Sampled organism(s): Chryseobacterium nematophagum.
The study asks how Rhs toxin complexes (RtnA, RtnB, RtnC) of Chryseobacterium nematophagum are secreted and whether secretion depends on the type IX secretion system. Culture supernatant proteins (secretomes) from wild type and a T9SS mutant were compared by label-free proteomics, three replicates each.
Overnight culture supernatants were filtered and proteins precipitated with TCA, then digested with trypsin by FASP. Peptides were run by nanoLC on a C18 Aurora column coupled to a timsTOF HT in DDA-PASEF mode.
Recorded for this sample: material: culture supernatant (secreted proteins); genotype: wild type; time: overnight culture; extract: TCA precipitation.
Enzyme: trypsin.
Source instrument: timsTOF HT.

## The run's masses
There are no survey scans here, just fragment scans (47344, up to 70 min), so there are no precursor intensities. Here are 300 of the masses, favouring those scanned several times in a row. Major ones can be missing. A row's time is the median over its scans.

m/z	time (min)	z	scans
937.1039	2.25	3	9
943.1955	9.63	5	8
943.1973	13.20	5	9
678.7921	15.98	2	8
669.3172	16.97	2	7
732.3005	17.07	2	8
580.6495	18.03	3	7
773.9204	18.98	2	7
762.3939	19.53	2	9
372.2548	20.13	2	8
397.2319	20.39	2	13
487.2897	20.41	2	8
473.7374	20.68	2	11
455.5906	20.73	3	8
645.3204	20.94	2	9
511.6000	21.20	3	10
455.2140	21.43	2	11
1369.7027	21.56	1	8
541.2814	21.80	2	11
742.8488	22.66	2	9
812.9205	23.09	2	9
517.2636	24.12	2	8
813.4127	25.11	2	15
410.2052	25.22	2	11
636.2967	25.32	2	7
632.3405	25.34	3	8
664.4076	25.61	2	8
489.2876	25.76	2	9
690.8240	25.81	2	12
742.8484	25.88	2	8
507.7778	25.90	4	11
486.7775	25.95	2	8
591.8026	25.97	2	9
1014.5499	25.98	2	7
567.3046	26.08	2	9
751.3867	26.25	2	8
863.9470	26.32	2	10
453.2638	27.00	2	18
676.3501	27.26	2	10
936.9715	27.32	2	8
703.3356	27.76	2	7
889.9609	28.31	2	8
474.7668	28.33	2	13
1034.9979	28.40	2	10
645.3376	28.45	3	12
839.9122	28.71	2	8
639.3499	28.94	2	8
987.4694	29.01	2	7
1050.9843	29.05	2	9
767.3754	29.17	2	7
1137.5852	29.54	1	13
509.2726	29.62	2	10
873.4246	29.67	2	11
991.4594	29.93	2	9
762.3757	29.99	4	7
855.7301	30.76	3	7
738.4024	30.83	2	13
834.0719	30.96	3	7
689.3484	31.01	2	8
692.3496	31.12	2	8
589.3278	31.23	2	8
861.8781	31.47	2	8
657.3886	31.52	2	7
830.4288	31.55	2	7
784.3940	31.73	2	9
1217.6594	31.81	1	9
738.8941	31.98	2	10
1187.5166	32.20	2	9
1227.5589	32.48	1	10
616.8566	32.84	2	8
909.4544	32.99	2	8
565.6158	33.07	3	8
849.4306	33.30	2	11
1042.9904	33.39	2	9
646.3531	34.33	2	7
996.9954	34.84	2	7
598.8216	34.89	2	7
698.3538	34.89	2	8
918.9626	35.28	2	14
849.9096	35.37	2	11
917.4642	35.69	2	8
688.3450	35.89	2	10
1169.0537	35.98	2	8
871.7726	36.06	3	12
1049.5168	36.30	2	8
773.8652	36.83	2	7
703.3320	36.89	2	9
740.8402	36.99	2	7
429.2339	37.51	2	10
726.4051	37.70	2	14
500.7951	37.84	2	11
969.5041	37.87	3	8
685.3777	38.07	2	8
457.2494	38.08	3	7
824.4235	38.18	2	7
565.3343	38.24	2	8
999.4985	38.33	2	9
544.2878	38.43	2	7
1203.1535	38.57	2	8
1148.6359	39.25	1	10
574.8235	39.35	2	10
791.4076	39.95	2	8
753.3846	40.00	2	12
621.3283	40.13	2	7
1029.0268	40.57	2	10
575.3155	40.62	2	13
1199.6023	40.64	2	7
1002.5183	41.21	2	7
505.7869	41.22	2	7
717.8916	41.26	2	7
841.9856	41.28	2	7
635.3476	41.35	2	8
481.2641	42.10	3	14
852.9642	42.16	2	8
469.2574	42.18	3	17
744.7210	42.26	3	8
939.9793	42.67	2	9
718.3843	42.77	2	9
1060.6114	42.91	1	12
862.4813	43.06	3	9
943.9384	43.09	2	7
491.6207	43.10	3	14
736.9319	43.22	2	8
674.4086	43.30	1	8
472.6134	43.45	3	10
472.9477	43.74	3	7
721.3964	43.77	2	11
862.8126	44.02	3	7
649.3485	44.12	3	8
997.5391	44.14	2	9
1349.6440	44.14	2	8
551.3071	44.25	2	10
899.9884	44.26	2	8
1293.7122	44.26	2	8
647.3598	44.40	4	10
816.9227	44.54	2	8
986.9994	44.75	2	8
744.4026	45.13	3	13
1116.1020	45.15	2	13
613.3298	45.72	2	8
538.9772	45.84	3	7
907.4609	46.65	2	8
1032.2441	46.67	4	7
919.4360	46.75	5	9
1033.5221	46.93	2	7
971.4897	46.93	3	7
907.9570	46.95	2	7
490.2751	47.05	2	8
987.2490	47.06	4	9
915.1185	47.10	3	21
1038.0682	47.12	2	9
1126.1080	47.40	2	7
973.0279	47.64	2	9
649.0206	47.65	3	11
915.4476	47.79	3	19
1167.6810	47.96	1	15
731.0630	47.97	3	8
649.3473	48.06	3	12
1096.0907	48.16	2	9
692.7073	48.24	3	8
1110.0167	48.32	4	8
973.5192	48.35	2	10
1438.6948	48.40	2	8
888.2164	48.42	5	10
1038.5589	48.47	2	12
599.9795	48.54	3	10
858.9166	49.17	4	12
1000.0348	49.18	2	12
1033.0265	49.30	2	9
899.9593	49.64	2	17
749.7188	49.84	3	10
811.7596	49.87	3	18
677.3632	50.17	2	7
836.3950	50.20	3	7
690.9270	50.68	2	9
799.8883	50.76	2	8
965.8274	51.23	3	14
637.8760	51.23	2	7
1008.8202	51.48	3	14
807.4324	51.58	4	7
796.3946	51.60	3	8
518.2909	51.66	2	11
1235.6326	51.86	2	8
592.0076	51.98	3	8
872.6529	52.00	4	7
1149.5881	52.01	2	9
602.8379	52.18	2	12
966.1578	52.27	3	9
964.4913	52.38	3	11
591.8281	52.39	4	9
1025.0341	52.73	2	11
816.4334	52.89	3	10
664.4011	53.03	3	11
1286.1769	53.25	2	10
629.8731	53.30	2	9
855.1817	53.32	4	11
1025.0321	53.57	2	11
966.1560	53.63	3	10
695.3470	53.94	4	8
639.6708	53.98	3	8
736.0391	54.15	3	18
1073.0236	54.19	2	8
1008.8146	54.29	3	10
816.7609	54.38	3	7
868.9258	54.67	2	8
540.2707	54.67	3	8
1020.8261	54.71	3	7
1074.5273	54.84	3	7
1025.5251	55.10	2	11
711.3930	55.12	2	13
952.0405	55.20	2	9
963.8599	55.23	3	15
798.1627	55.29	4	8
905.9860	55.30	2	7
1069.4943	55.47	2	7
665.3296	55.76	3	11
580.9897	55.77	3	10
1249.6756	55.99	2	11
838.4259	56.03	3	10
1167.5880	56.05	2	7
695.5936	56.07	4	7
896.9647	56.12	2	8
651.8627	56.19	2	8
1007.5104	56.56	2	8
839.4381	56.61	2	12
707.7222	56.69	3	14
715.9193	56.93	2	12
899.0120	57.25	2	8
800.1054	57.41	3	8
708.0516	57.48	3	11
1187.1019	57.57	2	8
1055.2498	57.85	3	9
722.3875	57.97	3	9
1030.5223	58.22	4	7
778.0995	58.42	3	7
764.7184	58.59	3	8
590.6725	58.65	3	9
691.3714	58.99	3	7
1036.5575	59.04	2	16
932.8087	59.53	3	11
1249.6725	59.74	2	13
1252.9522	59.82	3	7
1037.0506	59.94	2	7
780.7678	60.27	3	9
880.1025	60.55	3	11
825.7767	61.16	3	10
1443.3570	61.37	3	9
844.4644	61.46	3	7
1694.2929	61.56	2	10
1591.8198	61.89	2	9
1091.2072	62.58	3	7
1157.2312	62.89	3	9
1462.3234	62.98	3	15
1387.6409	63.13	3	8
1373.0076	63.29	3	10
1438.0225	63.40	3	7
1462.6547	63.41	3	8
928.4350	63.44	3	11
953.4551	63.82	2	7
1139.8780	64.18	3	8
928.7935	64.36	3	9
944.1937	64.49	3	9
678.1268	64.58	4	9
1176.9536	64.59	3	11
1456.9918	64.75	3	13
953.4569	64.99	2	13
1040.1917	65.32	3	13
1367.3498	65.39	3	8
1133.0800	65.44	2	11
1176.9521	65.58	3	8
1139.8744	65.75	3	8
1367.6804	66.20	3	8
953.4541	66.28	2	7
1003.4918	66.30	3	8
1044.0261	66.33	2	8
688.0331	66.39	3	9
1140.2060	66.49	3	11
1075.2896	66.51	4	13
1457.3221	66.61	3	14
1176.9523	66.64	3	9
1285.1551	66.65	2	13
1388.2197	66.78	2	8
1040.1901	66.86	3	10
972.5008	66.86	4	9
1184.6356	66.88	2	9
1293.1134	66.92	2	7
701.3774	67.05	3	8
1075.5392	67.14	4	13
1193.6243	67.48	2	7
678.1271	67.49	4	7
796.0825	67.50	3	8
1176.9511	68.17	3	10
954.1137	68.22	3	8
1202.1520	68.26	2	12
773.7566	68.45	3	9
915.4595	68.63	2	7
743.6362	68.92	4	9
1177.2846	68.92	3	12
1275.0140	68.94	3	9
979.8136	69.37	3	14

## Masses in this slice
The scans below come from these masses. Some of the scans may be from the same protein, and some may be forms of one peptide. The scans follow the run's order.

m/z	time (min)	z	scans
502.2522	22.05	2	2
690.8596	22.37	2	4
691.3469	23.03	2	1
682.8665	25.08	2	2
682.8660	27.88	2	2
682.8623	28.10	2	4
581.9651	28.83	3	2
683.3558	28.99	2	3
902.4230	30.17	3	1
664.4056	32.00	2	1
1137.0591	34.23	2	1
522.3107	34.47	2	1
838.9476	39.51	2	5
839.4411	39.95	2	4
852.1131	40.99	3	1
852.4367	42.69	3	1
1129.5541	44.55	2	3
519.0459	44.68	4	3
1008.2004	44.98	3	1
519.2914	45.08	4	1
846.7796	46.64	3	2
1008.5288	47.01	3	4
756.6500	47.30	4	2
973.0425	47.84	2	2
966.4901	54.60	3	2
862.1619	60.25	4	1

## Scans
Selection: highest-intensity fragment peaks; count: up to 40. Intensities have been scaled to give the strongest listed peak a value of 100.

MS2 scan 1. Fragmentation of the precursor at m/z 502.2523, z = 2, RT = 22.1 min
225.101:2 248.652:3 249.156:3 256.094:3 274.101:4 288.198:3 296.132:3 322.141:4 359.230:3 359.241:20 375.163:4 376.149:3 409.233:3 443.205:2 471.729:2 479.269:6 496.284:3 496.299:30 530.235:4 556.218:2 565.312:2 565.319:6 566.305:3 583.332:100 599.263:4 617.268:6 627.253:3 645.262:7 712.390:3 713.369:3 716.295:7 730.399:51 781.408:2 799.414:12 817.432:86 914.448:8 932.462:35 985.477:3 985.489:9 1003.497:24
Peak labels:
- 248.652: y4(2+)
- 256.094: b3-18
- 274.101: b3
- 288.198: y2
- 322.141: internal SFS
- 359.241: y3
- 443.205: internal FSHA
- 479.269: y4-17
- 496.299: y4
- 565.319: y5-18
- 566.305: y5-17
- 583.332: y5
- 617.268: a6
- 627.253: b6-18
- 645.262: b6
- 712.390: y6-18
- 713.369: y6-17
- 716.295: b7
- 730.399: y6
- 799.414: y7-18
- 817.432: y7
- 914.448: y8-18
- 932.462: y8
- 1003.497: p
Best candidate: ADSFSHALR (0.99)

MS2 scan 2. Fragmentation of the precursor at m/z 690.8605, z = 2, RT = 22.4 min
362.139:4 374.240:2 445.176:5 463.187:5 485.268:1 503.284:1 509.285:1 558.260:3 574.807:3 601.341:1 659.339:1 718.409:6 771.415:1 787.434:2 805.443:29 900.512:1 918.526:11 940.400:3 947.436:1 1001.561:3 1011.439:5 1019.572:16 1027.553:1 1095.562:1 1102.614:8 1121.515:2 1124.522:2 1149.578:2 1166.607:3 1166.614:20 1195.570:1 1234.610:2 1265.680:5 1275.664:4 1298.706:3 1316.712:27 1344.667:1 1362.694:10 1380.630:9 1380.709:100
Peak labels:
- 362.139: b3
- 374.240: y3
- 445.176: b4-18
- 463.187: b4
- 485.268: y4-18
- 503.284: y4
- 558.260: b5-18
- 574.807: y10-18(2+)
- 718.409: y6
- 787.434: y7-18
- 805.443: y7
- 900.512: y8-18
- 918.526: y8
- 1001.561: y9-18
- 1019.572: y9
- 1102.614: y10-64
- 1121.515: b10
- 1149.578: y10-17
- 1166.607: y10
- 1234.610: b11
- 1265.680: y11
- 1380.709: p
Best candidate: DVM[Oxidation]TISSKENLK (0.99)

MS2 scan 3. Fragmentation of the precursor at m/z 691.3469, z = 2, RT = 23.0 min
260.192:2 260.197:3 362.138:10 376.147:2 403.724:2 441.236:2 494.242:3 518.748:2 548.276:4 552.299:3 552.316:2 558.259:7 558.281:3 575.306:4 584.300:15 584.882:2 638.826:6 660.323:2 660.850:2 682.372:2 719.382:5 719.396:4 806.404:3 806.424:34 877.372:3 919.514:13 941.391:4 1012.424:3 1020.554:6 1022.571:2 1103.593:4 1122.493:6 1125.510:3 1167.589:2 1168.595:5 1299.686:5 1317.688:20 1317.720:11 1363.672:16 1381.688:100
Relative to scan 2, the neutral mass is about 0.97 Da heavier. Shared peaks include that scan's b3. Moved by the same mass: that scan's b10 to 1122.493, y6 to 719.396, y7 to 806.424, y8 to 919.514, y9 to 1020.554.
Peak labels:
- 260.197: y2
- 362.138: b3
- 403.724: y7(2+)
- 552.299: y10-64(2+)
- 558.259: b5-18
- 584.300: y10(2+)
- 719.396: y6
- 806.424: y7
- 919.514: y8
- 1020.554: y9
- 1103.593: y10-64
- 1122.493: b10
- 1167.589: y10
- 1381.688: p
Best candidate: DVM[Oxidation]TISSKEN[Deamidated]LK (0.95)

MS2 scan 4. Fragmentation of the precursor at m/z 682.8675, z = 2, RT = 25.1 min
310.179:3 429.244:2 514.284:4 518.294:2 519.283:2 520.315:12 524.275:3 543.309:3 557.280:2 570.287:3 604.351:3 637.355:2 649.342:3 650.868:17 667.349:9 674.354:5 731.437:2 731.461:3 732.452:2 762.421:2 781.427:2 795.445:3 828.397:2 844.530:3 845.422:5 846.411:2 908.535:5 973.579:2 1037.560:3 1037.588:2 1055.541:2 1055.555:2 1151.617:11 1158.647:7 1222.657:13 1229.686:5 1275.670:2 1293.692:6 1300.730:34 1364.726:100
Peak labels:
- 310.179: y2
- 519.283: y8(2+)
- 520.315: y4
- 570.287: b6
- 650.868: p-64(2+)
- 667.349: y5
- 674.354: p-17(2+)
- 781.427: b8-64
- 795.445: y6
- 828.397: b8-17
- 844.530: y7-64
- 845.422: b8
- 908.535: y7
- 973.579: y8-64
- 1037.560: y8
- 1055.555: b10
- 1151.617: y9
- 1222.657: y10
- 1229.686: y11-64
- 1275.670: y11-18
- 1293.692: y11
- 1364.726: p
Best candidate: AAANELKM[Oxidation]PLYK (0.99)

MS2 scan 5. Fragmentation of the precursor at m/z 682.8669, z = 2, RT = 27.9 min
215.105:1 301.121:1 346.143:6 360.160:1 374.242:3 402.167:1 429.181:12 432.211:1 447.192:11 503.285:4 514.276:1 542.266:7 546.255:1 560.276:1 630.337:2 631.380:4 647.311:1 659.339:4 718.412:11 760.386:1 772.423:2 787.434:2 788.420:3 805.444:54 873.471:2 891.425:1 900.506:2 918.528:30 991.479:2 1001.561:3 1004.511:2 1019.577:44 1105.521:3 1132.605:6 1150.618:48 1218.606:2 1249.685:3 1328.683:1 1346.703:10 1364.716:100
Compared with scan 2, the neutral mass is about 15.99 Da lighter. Recurring here: scan 2's y3, y4, y6, y7, y8 and y9. Moved by the same mass: that scan's b3 to 346.143, b4 to 447.192, b10 to 1105.521, b11 to 1218.606, y10 to 1150.618.
Peak labels:
- 215.105: b2
- 346.143: b3
- 374.242: y3
- 429.181: b4-18
- 432.211: internal SSKE
- 447.192: b4
- 503.285: y4
- 542.266: b5-18
- 560.276: b5
- 631.380: y5
- 647.311: b6
- 718.412: y6
- 787.434: y7-18
- 788.420: y7-17
- 805.444: y7
- 918.528: y8
- 991.479: b9
- 1001.561: y9-18
- 1019.577: y9
- 1105.521: b10
- 1132.605: y10-18
- 1150.618: y10
- 1218.606: b11
- 1249.685: y11
- 1364.716: p
Best candidate: DVMTISSKENLK (0.90)

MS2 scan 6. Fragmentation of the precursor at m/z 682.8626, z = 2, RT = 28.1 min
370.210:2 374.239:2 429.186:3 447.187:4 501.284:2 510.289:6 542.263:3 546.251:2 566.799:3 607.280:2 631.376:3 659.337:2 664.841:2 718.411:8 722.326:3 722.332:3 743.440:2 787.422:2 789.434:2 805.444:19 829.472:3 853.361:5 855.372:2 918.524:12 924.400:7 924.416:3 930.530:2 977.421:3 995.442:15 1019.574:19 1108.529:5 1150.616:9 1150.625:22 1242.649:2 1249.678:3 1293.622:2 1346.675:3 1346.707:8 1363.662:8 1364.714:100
The same precursor as scan 5 and at about the same time. Shared peaks include scan 5's y3, y5, y6, y7, y8, y9, y10 and y11.
Peak labels:
- 374.239: y3
- 429.186: b4-18
- 447.187: b4
- 501.284: y9-18(2+)
- 510.289: y9(2+)
- 542.263: b5-18
- 566.799: y10-18(2+)
- 631.376: y5
- 718.411: y6
- 787.422: y7-18
- 805.444: y7
- 918.524: y8
- 1019.574: y9
- 1150.616: y10
- 1249.678: y11
- 1364.714: p
Best candidate: DVMTISSKENLK (0.99)
Probably mixed in: ANALAAMNNSMTR [z=2] - b4 370.210, y6 722.326, y7 853.361, y8 924.400, y9 995.442, y10 1108.529

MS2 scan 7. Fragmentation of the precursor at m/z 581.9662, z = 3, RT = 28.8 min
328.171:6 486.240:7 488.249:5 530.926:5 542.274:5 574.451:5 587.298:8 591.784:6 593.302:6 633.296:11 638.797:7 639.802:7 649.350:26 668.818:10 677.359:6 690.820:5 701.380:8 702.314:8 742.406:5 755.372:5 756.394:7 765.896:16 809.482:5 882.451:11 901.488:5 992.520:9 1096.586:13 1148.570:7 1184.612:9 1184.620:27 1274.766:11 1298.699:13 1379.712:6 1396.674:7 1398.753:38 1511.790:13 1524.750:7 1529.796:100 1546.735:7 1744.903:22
Peak labels:
- 542.274: b5-18
- 649.350: y11(2+)
- 756.394: y13-18(2+)
- 882.451: y7
- 1184.612: y10
- 1398.753: y12
- 1511.790: y13-18
- 1529.796: y13
Best candidate: DVMTISSKEN[Deamidated]LKSYK (0.35)

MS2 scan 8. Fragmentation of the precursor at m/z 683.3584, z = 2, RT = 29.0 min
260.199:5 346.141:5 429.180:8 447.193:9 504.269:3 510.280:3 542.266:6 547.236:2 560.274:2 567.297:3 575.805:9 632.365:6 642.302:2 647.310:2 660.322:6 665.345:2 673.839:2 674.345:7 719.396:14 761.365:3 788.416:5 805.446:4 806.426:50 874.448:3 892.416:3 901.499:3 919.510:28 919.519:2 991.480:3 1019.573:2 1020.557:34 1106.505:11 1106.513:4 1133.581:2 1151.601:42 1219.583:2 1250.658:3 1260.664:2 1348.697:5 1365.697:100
Relative to scan 5, this peptide measures about 0.98 Da heavier. Recurring here: that scan's b3, b4, b5, b6 and b9. Moved by the same mass: that scan's b10 to 1106.505, b11 to 1219.583, y4 to 504.269, y5 to 632.365, y6 to 719.396.
Peak labels:
- 260.199: y2
- 346.141: b3
- 429.180: b4-18
- 447.193: b4
- 504.269: y4
- 542.266: b5-18
- 560.274: b5
- 567.297: y10-18(2+)
- 632.365: y5
- 647.310: b6
- 674.345: p-18(2+)
- 719.396: y6
- 788.416: y7-18
- 806.426: y7
- 901.499: y8-18
- 919.510: y8
- 991.480: b9
- 1020.557: y9
- 1106.505: b10
- 1133.581: y10-18
- 1151.601: y10
- 1219.583: b11
- 1250.658: y11
- 1365.697: p
Best candidate: DVMTISSKEN[Deamidated]LK (0.99)

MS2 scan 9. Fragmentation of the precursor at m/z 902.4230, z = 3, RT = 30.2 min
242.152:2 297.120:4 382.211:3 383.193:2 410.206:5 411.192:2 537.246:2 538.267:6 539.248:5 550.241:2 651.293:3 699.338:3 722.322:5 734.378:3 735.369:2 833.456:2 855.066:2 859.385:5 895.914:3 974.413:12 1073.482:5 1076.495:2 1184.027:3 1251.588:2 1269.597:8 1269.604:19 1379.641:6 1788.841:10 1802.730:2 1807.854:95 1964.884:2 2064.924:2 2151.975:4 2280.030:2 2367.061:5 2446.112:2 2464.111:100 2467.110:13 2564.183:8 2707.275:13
Peak labels:
- 242.152: b3
- 550.241: y10(2+)
- 855.066: y25(3+)
- 1076.495: y20(2+)
- 1184.027: y23(2+)
- 1251.588: b25(2+)
- 2064.924: y19
- 2151.975: y20
- 2280.030: y22
- 2367.061: y23
- 2446.112: y24-18
- 2464.111: y24
Best candidate: AAVPSGASTGEHEAVELRDGGSEYMGK (0.90)

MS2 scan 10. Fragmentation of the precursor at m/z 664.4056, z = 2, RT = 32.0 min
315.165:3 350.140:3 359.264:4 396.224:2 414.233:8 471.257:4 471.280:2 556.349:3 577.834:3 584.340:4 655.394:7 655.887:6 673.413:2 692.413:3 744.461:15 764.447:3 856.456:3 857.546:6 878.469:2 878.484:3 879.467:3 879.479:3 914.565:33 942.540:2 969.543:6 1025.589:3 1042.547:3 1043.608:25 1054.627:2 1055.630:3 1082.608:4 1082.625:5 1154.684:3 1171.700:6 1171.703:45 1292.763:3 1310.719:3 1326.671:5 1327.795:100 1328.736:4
Peak labels:
- 315.165: internal KEG
- 359.264: y3
- 396.224: b4-18
- 414.233: b4
- 471.257: b5
- 556.349: a6
- 577.834: y11-17(2+)
- 584.340: b6
- 655.394: p-18(2+)
- 655.887: p-17(2+)
- 744.461: y7
- 856.456: b9
- 857.546: y8
- 914.565: y9
- 969.543: b10
- 1025.589: y10-18
- 1043.608: y10
- 1054.627: a11
- 1055.630: a11 13C
- 1082.625: b11
- 1154.684: y11-17
- 1171.703: y11
- 1327.795: p
Best candidate: GVKEGIANSILVK (0.99)

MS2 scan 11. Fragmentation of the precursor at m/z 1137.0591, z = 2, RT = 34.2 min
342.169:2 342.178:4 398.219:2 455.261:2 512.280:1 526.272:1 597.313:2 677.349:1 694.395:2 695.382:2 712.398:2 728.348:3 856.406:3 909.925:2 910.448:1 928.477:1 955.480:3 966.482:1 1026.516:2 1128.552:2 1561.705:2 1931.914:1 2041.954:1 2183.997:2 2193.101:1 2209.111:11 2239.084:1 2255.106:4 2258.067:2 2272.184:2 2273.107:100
Peak labels:
- 342.178: b3
- 398.219: y3
- 455.261: b4
- 512.280: b5
- 526.272: y4
- 597.313: y5
- 694.395: b7-18
- 695.382: b7-17
- 712.398: b7
- 728.348: y6
- 856.406: y7
- 909.925: y17(2+)
- 910.448: b9-18
- 928.477: b9
- 955.480: y8
- 966.482: y18(2+)
- 1026.516: y9
- 1128.552: p-17(2+)
- 1561.705: y14
- 1931.914: y18
- 2041.954: y19-18
- 2273.107: p
Best candidate: VNQIGSLSETM[Oxidation]AAVQMAQHNK (0.99)

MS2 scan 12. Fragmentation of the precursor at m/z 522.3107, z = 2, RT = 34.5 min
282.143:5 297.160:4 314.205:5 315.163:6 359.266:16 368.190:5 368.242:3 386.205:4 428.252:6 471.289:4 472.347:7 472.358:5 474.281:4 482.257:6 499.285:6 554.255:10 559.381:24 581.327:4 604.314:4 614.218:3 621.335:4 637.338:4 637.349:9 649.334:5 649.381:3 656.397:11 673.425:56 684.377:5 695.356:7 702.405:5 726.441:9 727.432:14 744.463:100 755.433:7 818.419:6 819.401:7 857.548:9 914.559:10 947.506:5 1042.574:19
Relative to scan 10, this peptide measures about 284.19 Da lighter. Shared peaks include that scan's y3, y7, y8 and y9.
Peak labels:
- 282.143: b3-18
- 314.205: internal SIL
- 359.266: y3
- 386.205: internal IANS
- 428.252: internal NSIL
- 472.347: y4
- 554.255: b6-18
- 559.381: y5
- 656.397: y6-17
- 673.425: y6
- 727.432: y7-17
- 744.463: y7
- 857.548: y8
- 914.559: y9
Best candidate: EGIANSILVK (0.99)

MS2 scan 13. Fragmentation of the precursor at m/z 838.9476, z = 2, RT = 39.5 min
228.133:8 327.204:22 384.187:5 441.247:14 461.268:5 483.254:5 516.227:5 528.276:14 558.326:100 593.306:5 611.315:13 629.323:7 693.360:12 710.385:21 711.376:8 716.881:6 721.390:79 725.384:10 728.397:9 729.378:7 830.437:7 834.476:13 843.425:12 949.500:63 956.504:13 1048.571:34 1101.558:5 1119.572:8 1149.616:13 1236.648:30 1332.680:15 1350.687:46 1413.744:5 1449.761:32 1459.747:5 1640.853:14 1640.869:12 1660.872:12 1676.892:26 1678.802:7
Peak labels:
- 228.133: b2
- 327.204: b3
- 441.247: b4
- 461.268: y4
- 528.276: b5
- 558.326: y5
- 611.315: b6-18
- 629.323: b6
- 710.385: b7-18
- 711.376: b7-17
- 721.390: y6
- 725.384: y13(2+)
- 728.397: b7
- 830.437: p-17(2+)
- 834.476: y7
- 843.425: b8
- 949.500: y8
- 956.504: b9
- 1048.571: y9
- 1101.558: b10-18
- 1119.572: b10
- 1149.616: y10
- 1236.648: y11
- 1332.680: y12-18
- 1350.687: y12
- 1449.761: y13
- 1676.892: p
Best candidate: NIVNSTVDIYPSQVK (0.99)

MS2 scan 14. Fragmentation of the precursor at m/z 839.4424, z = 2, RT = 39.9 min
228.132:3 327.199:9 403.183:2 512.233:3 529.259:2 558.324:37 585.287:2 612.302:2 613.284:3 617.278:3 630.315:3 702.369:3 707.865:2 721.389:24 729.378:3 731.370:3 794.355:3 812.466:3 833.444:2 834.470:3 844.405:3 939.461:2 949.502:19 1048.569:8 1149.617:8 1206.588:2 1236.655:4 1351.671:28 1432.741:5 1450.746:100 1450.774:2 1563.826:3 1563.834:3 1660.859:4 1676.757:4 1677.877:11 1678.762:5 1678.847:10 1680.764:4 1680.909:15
Relative to scan 13, this peptide measures about 0.99 Da heavier. Recurring here: scan 13's b3, y5, y6, y7, y8, y9, y10 and y11. Moved by the same mass: that scan's b5 to 529.259, b6 to 630.315, b7 to 729.378, b8 to 844.405, y12 to 1351.671.
Peak labels:
- 228.132: b2
- 327.199: b3
- 403.183: internal VN[Deamidated]ST
- 512.233: b5-17
- 529.259: b5
- 558.324: y5
- 612.302: b6-18
- 613.284: b6-17
- 630.315: b6
- 721.389: y6
- 729.378: b7
- 834.470: y7
- 844.405: b8
- 949.502: y8
- 1048.569: y9
- 1149.617: y10
- 1236.655: y11
- 1351.671: y12
- 1432.741: y13-18
- 1450.746: y13
- 1563.826: y14
- 1677.877: p
Best candidate: NIVN[Deamidated]STVDIYPSQVK (0.99)

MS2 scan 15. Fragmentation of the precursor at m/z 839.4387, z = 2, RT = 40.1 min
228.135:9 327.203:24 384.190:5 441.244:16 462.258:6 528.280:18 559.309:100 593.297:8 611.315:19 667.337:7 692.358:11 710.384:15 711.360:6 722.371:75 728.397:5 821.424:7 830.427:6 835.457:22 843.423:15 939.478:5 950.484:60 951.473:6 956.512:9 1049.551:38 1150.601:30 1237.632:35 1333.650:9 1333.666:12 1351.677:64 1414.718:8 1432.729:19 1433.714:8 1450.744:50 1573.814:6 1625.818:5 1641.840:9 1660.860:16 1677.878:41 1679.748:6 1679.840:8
The same precursor as scan 14 and at about the same time. A modification may sit on another residue here, which would move the fragments between the two sites. Shared peaks include scan 14's b2, b3, y12 and y13.
Peak labels:
- 228.135: b2
- 327.203: b3
- 441.244: b4
- 462.258: y4
- 528.280: b5
- 559.309: y5
- 611.315: b6-18
- 667.337: y12-18(2+)
- 710.384: b7-18
- 722.371: y6
- 728.397: b7
- 830.427: p-18(2+)
- 835.457: y7
- 843.423: b8
- 939.478: b9-17
- 950.484: y8
- 956.512: b9
- 1049.551: y9
- 1150.601: y10
- 1237.632: y11
- 1333.666: y12-18
- 1351.677: y12
- 1432.729: y13-18
- 1433.714: y13-17
- 1450.744: y13
- 1677.878: p
Best candidate: NIVNSTVDIYPSQ[Deamidated]VK (0.95)

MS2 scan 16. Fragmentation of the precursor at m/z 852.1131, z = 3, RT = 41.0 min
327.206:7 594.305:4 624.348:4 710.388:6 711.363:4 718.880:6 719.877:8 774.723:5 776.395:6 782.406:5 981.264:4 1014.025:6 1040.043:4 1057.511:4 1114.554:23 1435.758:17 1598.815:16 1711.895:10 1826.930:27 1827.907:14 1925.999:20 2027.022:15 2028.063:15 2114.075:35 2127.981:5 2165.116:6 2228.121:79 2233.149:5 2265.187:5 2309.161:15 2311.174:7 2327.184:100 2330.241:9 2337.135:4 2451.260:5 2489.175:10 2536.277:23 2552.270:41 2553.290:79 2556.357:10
Compared with scan 13, the neutral mass is about 877.44 Da heavier. Shared peaks include scan 13's b3. Moved by the same mass: scan 13's y5 to 1435.758 (y13 here), y6 to 1598.815 (y14 here), y7 to 1711.895 (y15 here), y8 to 1826.930 (y16 here), y9 to 1925.999 (y17 here).
Peak labels:
- 327.206: b3
- 710.388: b7-18
- 711.363: b7-17
- 1014.025: y18(2+)
- 1114.554: y20(2+)
- 1435.758: y13
- 1598.815: y14
- 1711.895: y15
- 1826.930: y16
- 1925.999: y17
- 2027.022: y18
- 2114.075: y19
- 2228.121: y20
- 2309.161: y21-18
- 2327.184: y21
Best candidate: NIVNSTVDIYPSQVKDVM[Oxidation]TISSK (0.90)

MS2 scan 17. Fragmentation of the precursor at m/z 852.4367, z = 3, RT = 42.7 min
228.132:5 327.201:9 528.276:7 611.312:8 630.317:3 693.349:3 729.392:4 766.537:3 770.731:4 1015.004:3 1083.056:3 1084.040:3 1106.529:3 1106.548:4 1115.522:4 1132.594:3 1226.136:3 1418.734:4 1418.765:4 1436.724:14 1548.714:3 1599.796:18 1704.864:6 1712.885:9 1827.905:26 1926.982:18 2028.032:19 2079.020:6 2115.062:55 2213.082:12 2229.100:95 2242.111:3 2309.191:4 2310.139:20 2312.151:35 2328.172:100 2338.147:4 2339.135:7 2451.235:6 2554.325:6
Compared with scan 16, the neutral mass is about 0.97 Da heavier. The peaks in common include scan 16's b3. Moved by the same mass: that scan's y13 to 1436.724, y14 to 1599.796, y15 to 1712.885, y16 to 1827.905, y17 to 1926.982.
Peak labels:
- 228.132: b2
- 327.201: b3
- 528.276: b5
- 611.312: b6-18
- 1106.529: y20-17(2+)
- 1418.734: y13-18
- 1436.724: y13
- 1599.796: y14
- 1712.885: y15
- 1827.905: y16
- 1926.982: y17
- 2028.032: y18
- 2115.062: y19
- 2229.100: y20
- 2310.139: y21-18
- 2328.172: y21
Best candidate: NIVNSTVDIYPSQ[Deamidated]VKDVM[Oxidation]TISSK (0.75)

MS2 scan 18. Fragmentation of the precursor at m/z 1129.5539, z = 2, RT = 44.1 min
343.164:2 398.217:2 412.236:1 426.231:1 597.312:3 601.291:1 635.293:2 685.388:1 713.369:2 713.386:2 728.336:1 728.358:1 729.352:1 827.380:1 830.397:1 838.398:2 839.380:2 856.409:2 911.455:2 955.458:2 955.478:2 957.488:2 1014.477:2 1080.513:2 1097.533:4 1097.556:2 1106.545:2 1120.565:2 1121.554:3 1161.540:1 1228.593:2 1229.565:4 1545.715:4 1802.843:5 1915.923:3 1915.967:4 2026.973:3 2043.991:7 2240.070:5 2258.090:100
Compared with scan 11, this peptide measures about 15.01 Da lighter. The peaks in common include scan 11's y3, y5, y6, y7 and y8.
Peak labels:
- 343.164: b3
- 398.217: y3
- 597.312: y5
- 685.388: a7
- 713.386: b7
- 728.358: y6
- 839.380: y7-17
- 856.409: y7
- 911.455: b9-18
- 955.478: y8
- 1080.513: y10-17
- 1097.556: y10
- 1120.565: p-18(2+)
- 1161.540: b11
- 1228.593: y11
- 1545.715: y14
- 1802.843: y17
- 1915.923: y18
- 2026.973: y19-17
- 2043.991: y19
- 2258.090: p
Best candidate: VN[Deamidated]QIGSLSETMAAVQMAQHNK (0.85); or VNQ[Deamidated]IGSLSETMAAVQMAQHNK (0.10)

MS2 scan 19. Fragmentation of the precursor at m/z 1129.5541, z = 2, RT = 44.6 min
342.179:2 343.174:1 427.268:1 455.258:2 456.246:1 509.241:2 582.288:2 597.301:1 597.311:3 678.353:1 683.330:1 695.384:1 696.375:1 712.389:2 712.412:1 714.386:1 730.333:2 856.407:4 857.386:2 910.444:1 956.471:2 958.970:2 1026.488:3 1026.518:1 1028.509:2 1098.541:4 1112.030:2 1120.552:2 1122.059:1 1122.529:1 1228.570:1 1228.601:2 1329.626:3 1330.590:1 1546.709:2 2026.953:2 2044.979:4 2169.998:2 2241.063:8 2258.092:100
Relative to scan 11, this peptide measures about 15.01 Da lighter. Recurring here: that scan's b3, b4, b7 and y5. Moved by the same mass, divided by the ion's charge: that scan's y14 to 1546.709, y18(2+) to 958.970.
Peak labels:
- 342.179: b3
- 427.268: a4
- 455.258: b4
- 509.241: y4-17
- 582.288: b6-17
- 597.311: y5
- 695.384: b7-17
- 712.389: b7
- 730.333: y13(2+)
- 857.386: y7
- 956.471: y8
- 958.970: y18(2+)
- 1098.541: y10
- 1120.552: p-18(2+)
- 1546.709: y14
- 2026.953: y19-18
- 2044.979: y19
- 2258.092: p
Best candidate: VNQIGSLSETMAAVQ[Deamidated]MAQHNK (0.65)

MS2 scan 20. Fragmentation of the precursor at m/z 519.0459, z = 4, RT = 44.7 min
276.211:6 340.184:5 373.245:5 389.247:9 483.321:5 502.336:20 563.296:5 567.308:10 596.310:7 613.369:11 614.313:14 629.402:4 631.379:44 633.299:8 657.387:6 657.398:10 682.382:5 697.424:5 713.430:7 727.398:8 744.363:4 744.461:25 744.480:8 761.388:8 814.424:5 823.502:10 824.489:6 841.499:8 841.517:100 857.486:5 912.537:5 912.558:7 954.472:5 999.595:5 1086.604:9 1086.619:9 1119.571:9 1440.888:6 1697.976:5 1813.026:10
Peak labels:
- 389.247: y3
- 502.336: y4
- 613.369: y5-18
- 631.379: y5
- 633.299: b6
- 744.363: b7-17
- 744.461: y6
- 761.388: b7
- 823.502: y7-18
- 824.489: y7-17
- 841.517: y7
- 912.558: y8
- 999.595: y9
- 1086.619: y10
- 1440.888: y13
- 1697.976: y16
- 1813.026: y17
Best candidate: IFDEAGKLISSAPLEINKK (0.99)

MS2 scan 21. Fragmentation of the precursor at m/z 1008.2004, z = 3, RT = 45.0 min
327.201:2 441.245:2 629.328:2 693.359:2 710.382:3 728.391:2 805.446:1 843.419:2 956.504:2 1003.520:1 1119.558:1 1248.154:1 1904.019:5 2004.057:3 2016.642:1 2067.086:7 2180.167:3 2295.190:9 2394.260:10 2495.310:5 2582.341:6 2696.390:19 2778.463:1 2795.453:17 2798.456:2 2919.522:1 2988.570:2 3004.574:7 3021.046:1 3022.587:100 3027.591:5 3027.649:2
Against scan 13, the neutral mass is about 1345.70 Da heavier. The peaks in common include that scan's b3, b4, b6, b7, b8, b9 and b10. Shifted by that mass: that scan's y5 to 1904.019 (y17 here), y6 to 2067.086 (y18 here), y7 to 2180.167 (y19 here), y8 to 2295.190 (y20 here), y9 to 2394.260 (y21 here).
Peak labels:
- 327.201: b3
- 441.245: b4
- 629.328: b6
- 710.382: b7-18
- 728.391: b7
- 805.446: y7
- 843.419: b8
- 956.504: b9
- 1119.558: b10
- 1248.154: y22(2+)
- 1904.019: y17
- 2067.086: y18
- 2180.167: y19
- 2295.190: y20
- 2394.260: y21
- 2495.310: y22
- 2582.341: y23
- 2696.390: y24
- 2795.453: y25
- 3022.587: p
Best candidate: NIVNSTVDIYPSQVKDVMTISSKENLK (0.90)

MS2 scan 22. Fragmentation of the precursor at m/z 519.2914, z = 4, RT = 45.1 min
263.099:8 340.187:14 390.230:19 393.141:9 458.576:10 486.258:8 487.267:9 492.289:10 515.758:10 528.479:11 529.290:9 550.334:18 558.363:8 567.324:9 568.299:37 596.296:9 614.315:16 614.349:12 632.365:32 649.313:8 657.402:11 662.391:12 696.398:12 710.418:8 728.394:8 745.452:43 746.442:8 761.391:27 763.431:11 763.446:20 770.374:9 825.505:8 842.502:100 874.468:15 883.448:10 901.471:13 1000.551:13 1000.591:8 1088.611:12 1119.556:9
Peak labels: no assignments
Best candidate: unidentified

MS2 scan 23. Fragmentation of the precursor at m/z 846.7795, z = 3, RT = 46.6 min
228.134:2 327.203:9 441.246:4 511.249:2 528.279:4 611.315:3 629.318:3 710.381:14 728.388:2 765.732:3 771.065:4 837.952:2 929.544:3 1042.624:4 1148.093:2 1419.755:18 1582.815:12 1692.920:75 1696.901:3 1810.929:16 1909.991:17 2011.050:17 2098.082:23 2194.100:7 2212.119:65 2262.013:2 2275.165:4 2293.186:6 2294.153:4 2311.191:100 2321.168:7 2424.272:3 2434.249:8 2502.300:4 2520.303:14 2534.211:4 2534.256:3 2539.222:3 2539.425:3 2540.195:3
Relative to scan 16, the neutral mass is about 16.00 Da lighter. Recurring here: that scan's b3. Shifted by that mass: that scan's y13 to 1419.755, y14 to 1582.815, y16 to 1810.929, y17 to 1909.991, y18 to 2011.050.
Peak labels:
- 228.134: b2
- 327.203: b3
- 441.246: b4
- 511.249: b5-17
- 528.279: b5
- 611.315: b6-18
- 710.381: y13(2+)
- 728.388: b7
- 771.065: y21(3+)
- 1419.755: y13
- 1582.815: y14
- 1810.929: y16
- 1909.991: y17
- 2011.050: y18
- 2098.082: y19
- 2194.100: y20-18
- 2212.119: y20
- 2293.186: y21-18
- 2294.153: y21-17
- 2311.191: y21
- 2424.272: y22
Best candidate: NIVNSTVDIYPSQVKDVMTISSK (0.90)

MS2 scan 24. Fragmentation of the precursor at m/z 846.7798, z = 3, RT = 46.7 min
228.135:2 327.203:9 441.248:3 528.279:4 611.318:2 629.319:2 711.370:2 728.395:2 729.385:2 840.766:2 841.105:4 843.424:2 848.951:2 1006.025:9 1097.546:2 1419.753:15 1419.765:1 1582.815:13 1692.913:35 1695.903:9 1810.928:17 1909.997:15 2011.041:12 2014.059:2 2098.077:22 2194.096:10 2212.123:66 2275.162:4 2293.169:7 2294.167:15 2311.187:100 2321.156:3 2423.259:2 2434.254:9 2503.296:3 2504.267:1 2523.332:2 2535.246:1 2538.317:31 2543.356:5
Same precursor as scan 23 and at about the same time. Recurring here: that scan's y13, y14, y16, y17, y18, y19, y20 and y21.
Peak labels:
- 228.135: b2
- 327.203: b3
- 441.248: b4
- 528.279: b5
- 611.318: b6-18
- 711.370: b7-17
- 728.395: b7
- 840.766: p-18(3+)
- 841.105: p-17(3+)
- 843.424: b8
- 1006.025: y18(2+)
- 1419.753: y13
- 1582.815: y14
- 1695.903: y15
- 1810.928: y16
- 1909.997: y17
- 2011.041: y18
- 2098.077: y19
- 2194.096: y20-18
- 2212.123: y20
- 2293.169: y21-18
- 2294.167: y21-17
- 2311.187: y21
- 2538.317: p
Best candidate: NIVNSTVDIYPSQVKDVMTISSK (0.90)

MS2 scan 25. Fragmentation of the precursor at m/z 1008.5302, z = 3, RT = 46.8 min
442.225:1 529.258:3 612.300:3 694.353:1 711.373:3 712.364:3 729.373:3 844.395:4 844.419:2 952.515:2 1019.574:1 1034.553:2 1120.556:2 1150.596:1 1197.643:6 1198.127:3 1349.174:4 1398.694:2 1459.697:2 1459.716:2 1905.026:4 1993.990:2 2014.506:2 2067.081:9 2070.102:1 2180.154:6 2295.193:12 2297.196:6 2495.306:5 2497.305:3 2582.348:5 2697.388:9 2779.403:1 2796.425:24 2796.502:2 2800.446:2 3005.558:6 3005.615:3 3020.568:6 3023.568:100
Relative to scan 21, this peptide measures about 0.99 Da heavier. Shared peaks include scan 21's y18, y19, y20, y22 and y23. Moved by the same mass: scan 21's b4 to 442.225, b7 to 729.373, b8 to 844.395, b10 to 1120.556, y24 to 2697.388.
Peak labels:
- 442.225: b4
- 529.258: b5
- 612.300: b6-18
- 711.373: b7-18
- 712.364: b7-17
- 729.373: b7
- 844.395: b8
- 952.515: y17(2+)
- 1019.574: y9
- 1120.556: b10
- 1150.596: y10
- 1197.643: y21(2+)
- 1349.174: y24(2+)
- 1398.694: y25(2+)
- 2067.081: y18
- 2180.154: y19
- 2295.193: y20
- 2495.306: y22
- 2582.348: y23
- 2697.388: y24
- 2779.403: y25-17
- 2796.425: y25
- 3023.568: p
Best candidate: NIVN[Deamidated]STVDIYPSQVKDVMTISSKENLK (0.85); or N[Deamidated]IVNSTVDIYPSQVKDVMTISSKENLK (0.05)

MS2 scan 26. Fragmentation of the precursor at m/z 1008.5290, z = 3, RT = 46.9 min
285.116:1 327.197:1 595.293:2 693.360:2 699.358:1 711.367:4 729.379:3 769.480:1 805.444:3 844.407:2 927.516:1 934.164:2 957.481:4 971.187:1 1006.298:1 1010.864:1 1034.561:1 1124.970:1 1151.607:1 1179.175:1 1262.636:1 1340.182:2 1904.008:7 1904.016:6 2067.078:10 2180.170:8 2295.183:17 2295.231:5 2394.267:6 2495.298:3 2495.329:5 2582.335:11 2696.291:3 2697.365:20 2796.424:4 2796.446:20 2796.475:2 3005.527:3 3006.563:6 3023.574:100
Same precursor as scan 25 and at about the same time. The peaks in common include that scan's b8, y18, y19, y20, y22, y23, y24 and y25.
Peak labels:
- 327.197: b3
- 711.367: b7-18
- 729.379: b7
- 805.444: y7
- 844.407: b8
- 957.481: b9
- 1340.182: y24-18(2+)
- 1904.016: y17
- 2067.078: y18
- 2180.170: y19
- 2295.183: y20
- 2394.267: y21
- 2495.298: y22
- 2582.335: y23
- 2697.365: y24
- 2796.424: y25
- 3023.574: p
Best candidate: NIVN[Deamidated]STVDIYPSQVKDVMTISSKENLK (0.85)

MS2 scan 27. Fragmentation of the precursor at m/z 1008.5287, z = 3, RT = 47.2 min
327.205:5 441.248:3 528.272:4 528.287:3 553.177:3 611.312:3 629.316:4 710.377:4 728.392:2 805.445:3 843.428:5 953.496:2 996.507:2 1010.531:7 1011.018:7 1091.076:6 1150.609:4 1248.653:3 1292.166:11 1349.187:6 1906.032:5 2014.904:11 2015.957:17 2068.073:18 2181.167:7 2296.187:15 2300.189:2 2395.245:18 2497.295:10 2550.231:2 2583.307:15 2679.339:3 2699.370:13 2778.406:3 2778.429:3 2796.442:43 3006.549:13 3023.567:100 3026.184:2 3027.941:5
Same precursor as scan 26 and at about the same time. A modification may sit on another residue here, which would move the fragments between the two sites. Recurring here: scan 26's b3, y7 and y25.
Peak labels:
- 327.205: b3
- 441.248: b4
- 528.272: b5
- 611.312: b6-18
- 629.316: b6
- 710.377: b7-18
- 728.392: b7
- 805.445: y7
- 843.428: b8
- 1091.076: y19(2+)
- 1150.609: y10
- 1248.653: y22(2+)
- 1292.166: y23(2+)
- 1349.187: y24(2+)
- 2068.073: y18
- 2181.167: y19
- 2296.187: y20
- 2395.245: y21
- 2583.307: y23
- 2679.339: y24-18
- 2778.429: y25-18
- 2796.442: y25
- 3023.567: p
Best candidate: NIVNSTVDIYPSQ[Deamidated]VKDVMTISSKENLK (0.80)

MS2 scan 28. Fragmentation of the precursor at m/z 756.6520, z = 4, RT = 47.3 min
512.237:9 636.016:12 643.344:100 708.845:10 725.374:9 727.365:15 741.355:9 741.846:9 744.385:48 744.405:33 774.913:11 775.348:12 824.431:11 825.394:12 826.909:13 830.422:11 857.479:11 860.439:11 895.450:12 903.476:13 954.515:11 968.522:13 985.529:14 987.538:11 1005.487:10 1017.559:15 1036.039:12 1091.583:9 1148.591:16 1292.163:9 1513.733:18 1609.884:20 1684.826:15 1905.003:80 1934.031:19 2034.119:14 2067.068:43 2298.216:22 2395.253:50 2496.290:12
Peak labels:
- 1148.591: y20(2+)
- 1292.163: y23(2+)
- 1905.003: y17
- 2395.253: y21
- 2496.290: y22
Best candidate: NIVNSTVDIYPSQ[Deamidated]VKDVMTISSKENLK (0.25); or NIVNSTVDIYPSQVKDVMTISSKEN[Deamidated]LK (0.20)

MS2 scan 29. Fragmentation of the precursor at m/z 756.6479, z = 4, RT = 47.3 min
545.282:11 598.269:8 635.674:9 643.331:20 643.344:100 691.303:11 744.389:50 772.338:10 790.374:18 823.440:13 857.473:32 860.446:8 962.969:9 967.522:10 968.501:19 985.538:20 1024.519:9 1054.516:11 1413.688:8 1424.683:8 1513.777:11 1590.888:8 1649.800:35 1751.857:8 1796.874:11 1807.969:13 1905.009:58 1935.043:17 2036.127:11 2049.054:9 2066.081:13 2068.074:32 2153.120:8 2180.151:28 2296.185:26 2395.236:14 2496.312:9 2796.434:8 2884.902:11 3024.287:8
Peak labels: no assignments
Best candidate: unidentified

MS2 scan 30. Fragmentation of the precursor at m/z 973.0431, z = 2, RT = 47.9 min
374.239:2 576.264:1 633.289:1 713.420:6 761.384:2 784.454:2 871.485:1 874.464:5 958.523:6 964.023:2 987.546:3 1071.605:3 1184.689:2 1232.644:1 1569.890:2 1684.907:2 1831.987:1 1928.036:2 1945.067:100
Against scan 20, the neutral mass is about 128.08 Da lighter. Shared peaks include that scan's b6 and b7. Shifted by that mass: that scan's y7 to 713.420 (y6 here), y10 to 958.523 (y9 here), y16 to 1569.890 (y15 here).
Peak labels:
- 374.239: y3
- 576.264: b5
- 633.289: b6
- 713.420: y6
- 761.384: b7
- 784.454: y7
- 871.485: y8
- 874.464: b8
- 958.523: y9
- 964.023: p-18(2+)
- 987.546: b9
- 1071.605: y10
- 1184.689: y11
- 1232.644: b12
- 1569.890: y15
- 1684.907: b16
- 1831.987: y17
- 1945.067: p
Best candidate: IFDEAGKLISSAPLEINK (0.99)

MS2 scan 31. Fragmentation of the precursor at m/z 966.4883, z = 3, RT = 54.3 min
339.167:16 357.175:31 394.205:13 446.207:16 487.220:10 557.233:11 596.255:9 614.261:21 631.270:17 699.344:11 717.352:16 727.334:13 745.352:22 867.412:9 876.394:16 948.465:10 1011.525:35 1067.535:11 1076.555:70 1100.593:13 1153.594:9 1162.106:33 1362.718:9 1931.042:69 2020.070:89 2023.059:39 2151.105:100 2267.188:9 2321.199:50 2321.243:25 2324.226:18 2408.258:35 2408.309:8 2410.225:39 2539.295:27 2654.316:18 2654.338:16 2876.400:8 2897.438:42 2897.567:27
Peak labels:
- 1067.535: y19-17(2+)
- 1362.718: y12
- 2020.070: y18
- 2151.105: y19
- 2321.199: y21
- 2408.258: y22
- 2897.438: p
Best candidate: EVNM[Oxidation]SGIMPGNYIISVETQTQTVNKK (0.35); or EVNMSGIM[Oxidation]PGNYIISVETQTQTVNKK (0.05)

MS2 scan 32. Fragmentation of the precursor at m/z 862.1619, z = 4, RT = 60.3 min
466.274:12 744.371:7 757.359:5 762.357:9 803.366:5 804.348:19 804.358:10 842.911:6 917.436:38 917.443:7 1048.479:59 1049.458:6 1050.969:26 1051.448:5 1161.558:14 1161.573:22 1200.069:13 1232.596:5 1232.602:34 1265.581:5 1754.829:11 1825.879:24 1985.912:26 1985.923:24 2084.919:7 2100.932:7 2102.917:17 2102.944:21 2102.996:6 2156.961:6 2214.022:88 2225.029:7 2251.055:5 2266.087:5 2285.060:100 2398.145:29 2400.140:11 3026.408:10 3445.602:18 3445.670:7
Peak labels:
- 466.274: y3
- 744.371: y5
- 762.357: y19(3+)
- 804.348: b8
- 917.436: b9
- 1048.479: b10
- 1050.969: y17(2+)
- 1161.558: b11
- 1200.069: b22-18(2+)
- 1232.596: b12
- 1754.829: y14
- 1825.879: y15
- 1985.912: y16
- 2100.932: y17
- 2214.022: y18
- 2285.060: y19
- 2398.145: y20
- 3026.408: y26
- 3445.602: p
Best candidate: AGYKPGDDIMIALDC[Carbamidomethyl]AASEFYKDGIYDYRK (0.90)

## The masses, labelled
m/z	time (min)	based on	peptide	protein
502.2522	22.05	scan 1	ADSFSHALR	eno
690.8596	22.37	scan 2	DVM[Oxidation]TISSKENLK	T9SS C-terminal target domain-containing protein (A0A3M7L6A9)
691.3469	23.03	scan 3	DVM[Oxidation]TISSKEN[Deamidated]LK	T9SS C-terminal target domain-containing protein (A0A3M7L6A9)
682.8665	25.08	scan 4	AAANELKM[Oxidation]PLYK	eno
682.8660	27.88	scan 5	DVMTISSKENLK	T9SS C-terminal target domain-containing protein (A0A3M7L6A9)
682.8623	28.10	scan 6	DVMTISSKENLK	T9SS C-terminal target domain-containing protein (A0A3M7L6A9)
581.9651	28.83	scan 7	DVMTISSKEN[Deamidated]LKSYK (only a guess)	T9SS C-terminal target domain-containing protein (A0A3M7L6A9), if the peptide is right
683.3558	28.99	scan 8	DVMTISSKEN[Deamidated]LK	T9SS C-terminal target domain-containing protein (A0A3M7L6A9)
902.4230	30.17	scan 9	AAVPSGASTGEHEAVELRDGGSEYMGK	eno
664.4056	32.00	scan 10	GVKEGIANSILVK	eno
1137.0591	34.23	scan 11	VNQIGSLSETM[Oxidation]AAVQMAQHNK	eno
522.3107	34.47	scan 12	EGIANSILVK	eno
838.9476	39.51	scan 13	NIVNSTVDIYPSQVK	T9SS C-terminal target domain-containing protein (A0A3M7L6A9)
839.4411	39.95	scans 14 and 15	NIVN[Deamidated]STVDIYPSQVK	T9SS C-terminal target domain-containing protein (A0A3M7L6A9)
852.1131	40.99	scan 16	NIVNSTVDIYPSQVKDVM[Oxidation]TISSK	T9SS C-terminal target domain-containing protein (A0A3M7L6A9)
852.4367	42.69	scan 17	NIVNSTVDIYPSQ[Deamidated]VKDVM[Oxidation]TISSK (uncertain)	T9SS C-terminal target domain-containing protein (A0A3M7L6A9), if the peptide is right
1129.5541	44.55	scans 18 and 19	VN[Deamidated]QIGSLSETMAAVQMAQHNK (site uncertain)	eno
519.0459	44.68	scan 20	IFDEAGKLISSAPLEINKK	T9SS C-terminal target domain-containing protein (A0A3M7L6A9)
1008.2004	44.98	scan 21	NIVNSTVDIYPSQVKDVMTISSKENLK	T9SS C-terminal target domain-containing protein (A0A3M7L6A9)
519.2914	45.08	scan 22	unknown	-
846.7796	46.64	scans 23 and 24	NIVNSTVDIYPSQVKDVMTISSK	T9SS C-terminal target domain-containing protein (A0A3M7L6A9)
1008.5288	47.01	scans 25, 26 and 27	NIVN[Deamidated]STVDIYPSQVKDVMTISSKENLK	T9SS C-terminal target domain-containing protein (A0A3M7L6A9)
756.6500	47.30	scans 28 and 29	NIVNSTVDIYPSQ[Deamidated]VKDVMTISSKENLK (only a guess)	T9SS C-terminal target domain-containing protein (A0A3M7L6A9), if the peptide is right
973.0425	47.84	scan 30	IFDEAGKLISSAPLEINK	T9SS C-terminal target domain-containing protein (A0A3M7L6A9)
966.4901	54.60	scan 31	EVNM[Oxidation]SGIMPGNYIISVETQTQTVNKK (only a guess)	a variant or close relative of T9SS C-terminal target domain-containing protein (A0A3M7L6A9), if the peptide is right
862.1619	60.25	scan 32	AGYKPGDDIMIALDC[Carbamidomethyl]AASEFYKDGIYDYRK	eno

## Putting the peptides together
- Scans 1, 4, 9, 10, 11, 12, 18 and 32: 7 peptides of Enolase (eno, A0A3M7TCH9). These scans cover residues 35-61, 120-131, 171-179, 228-257 and 328-361 of its 430 residues. Scan 19 may belong here too.
- Scans 2, 3, 5, 6, 8, 13, 14, 15, 16, 20, 21, 23, 24, 25, 26 and 30: 6 peptides of T9SS C-terminal target domain-containing protein (D1632_17680, A0A3M7L6A9). These scans cover residues 202-228 and 232-250 of its 280 residues. Scans 7, 17, 27, 28 and 31 may belong here too.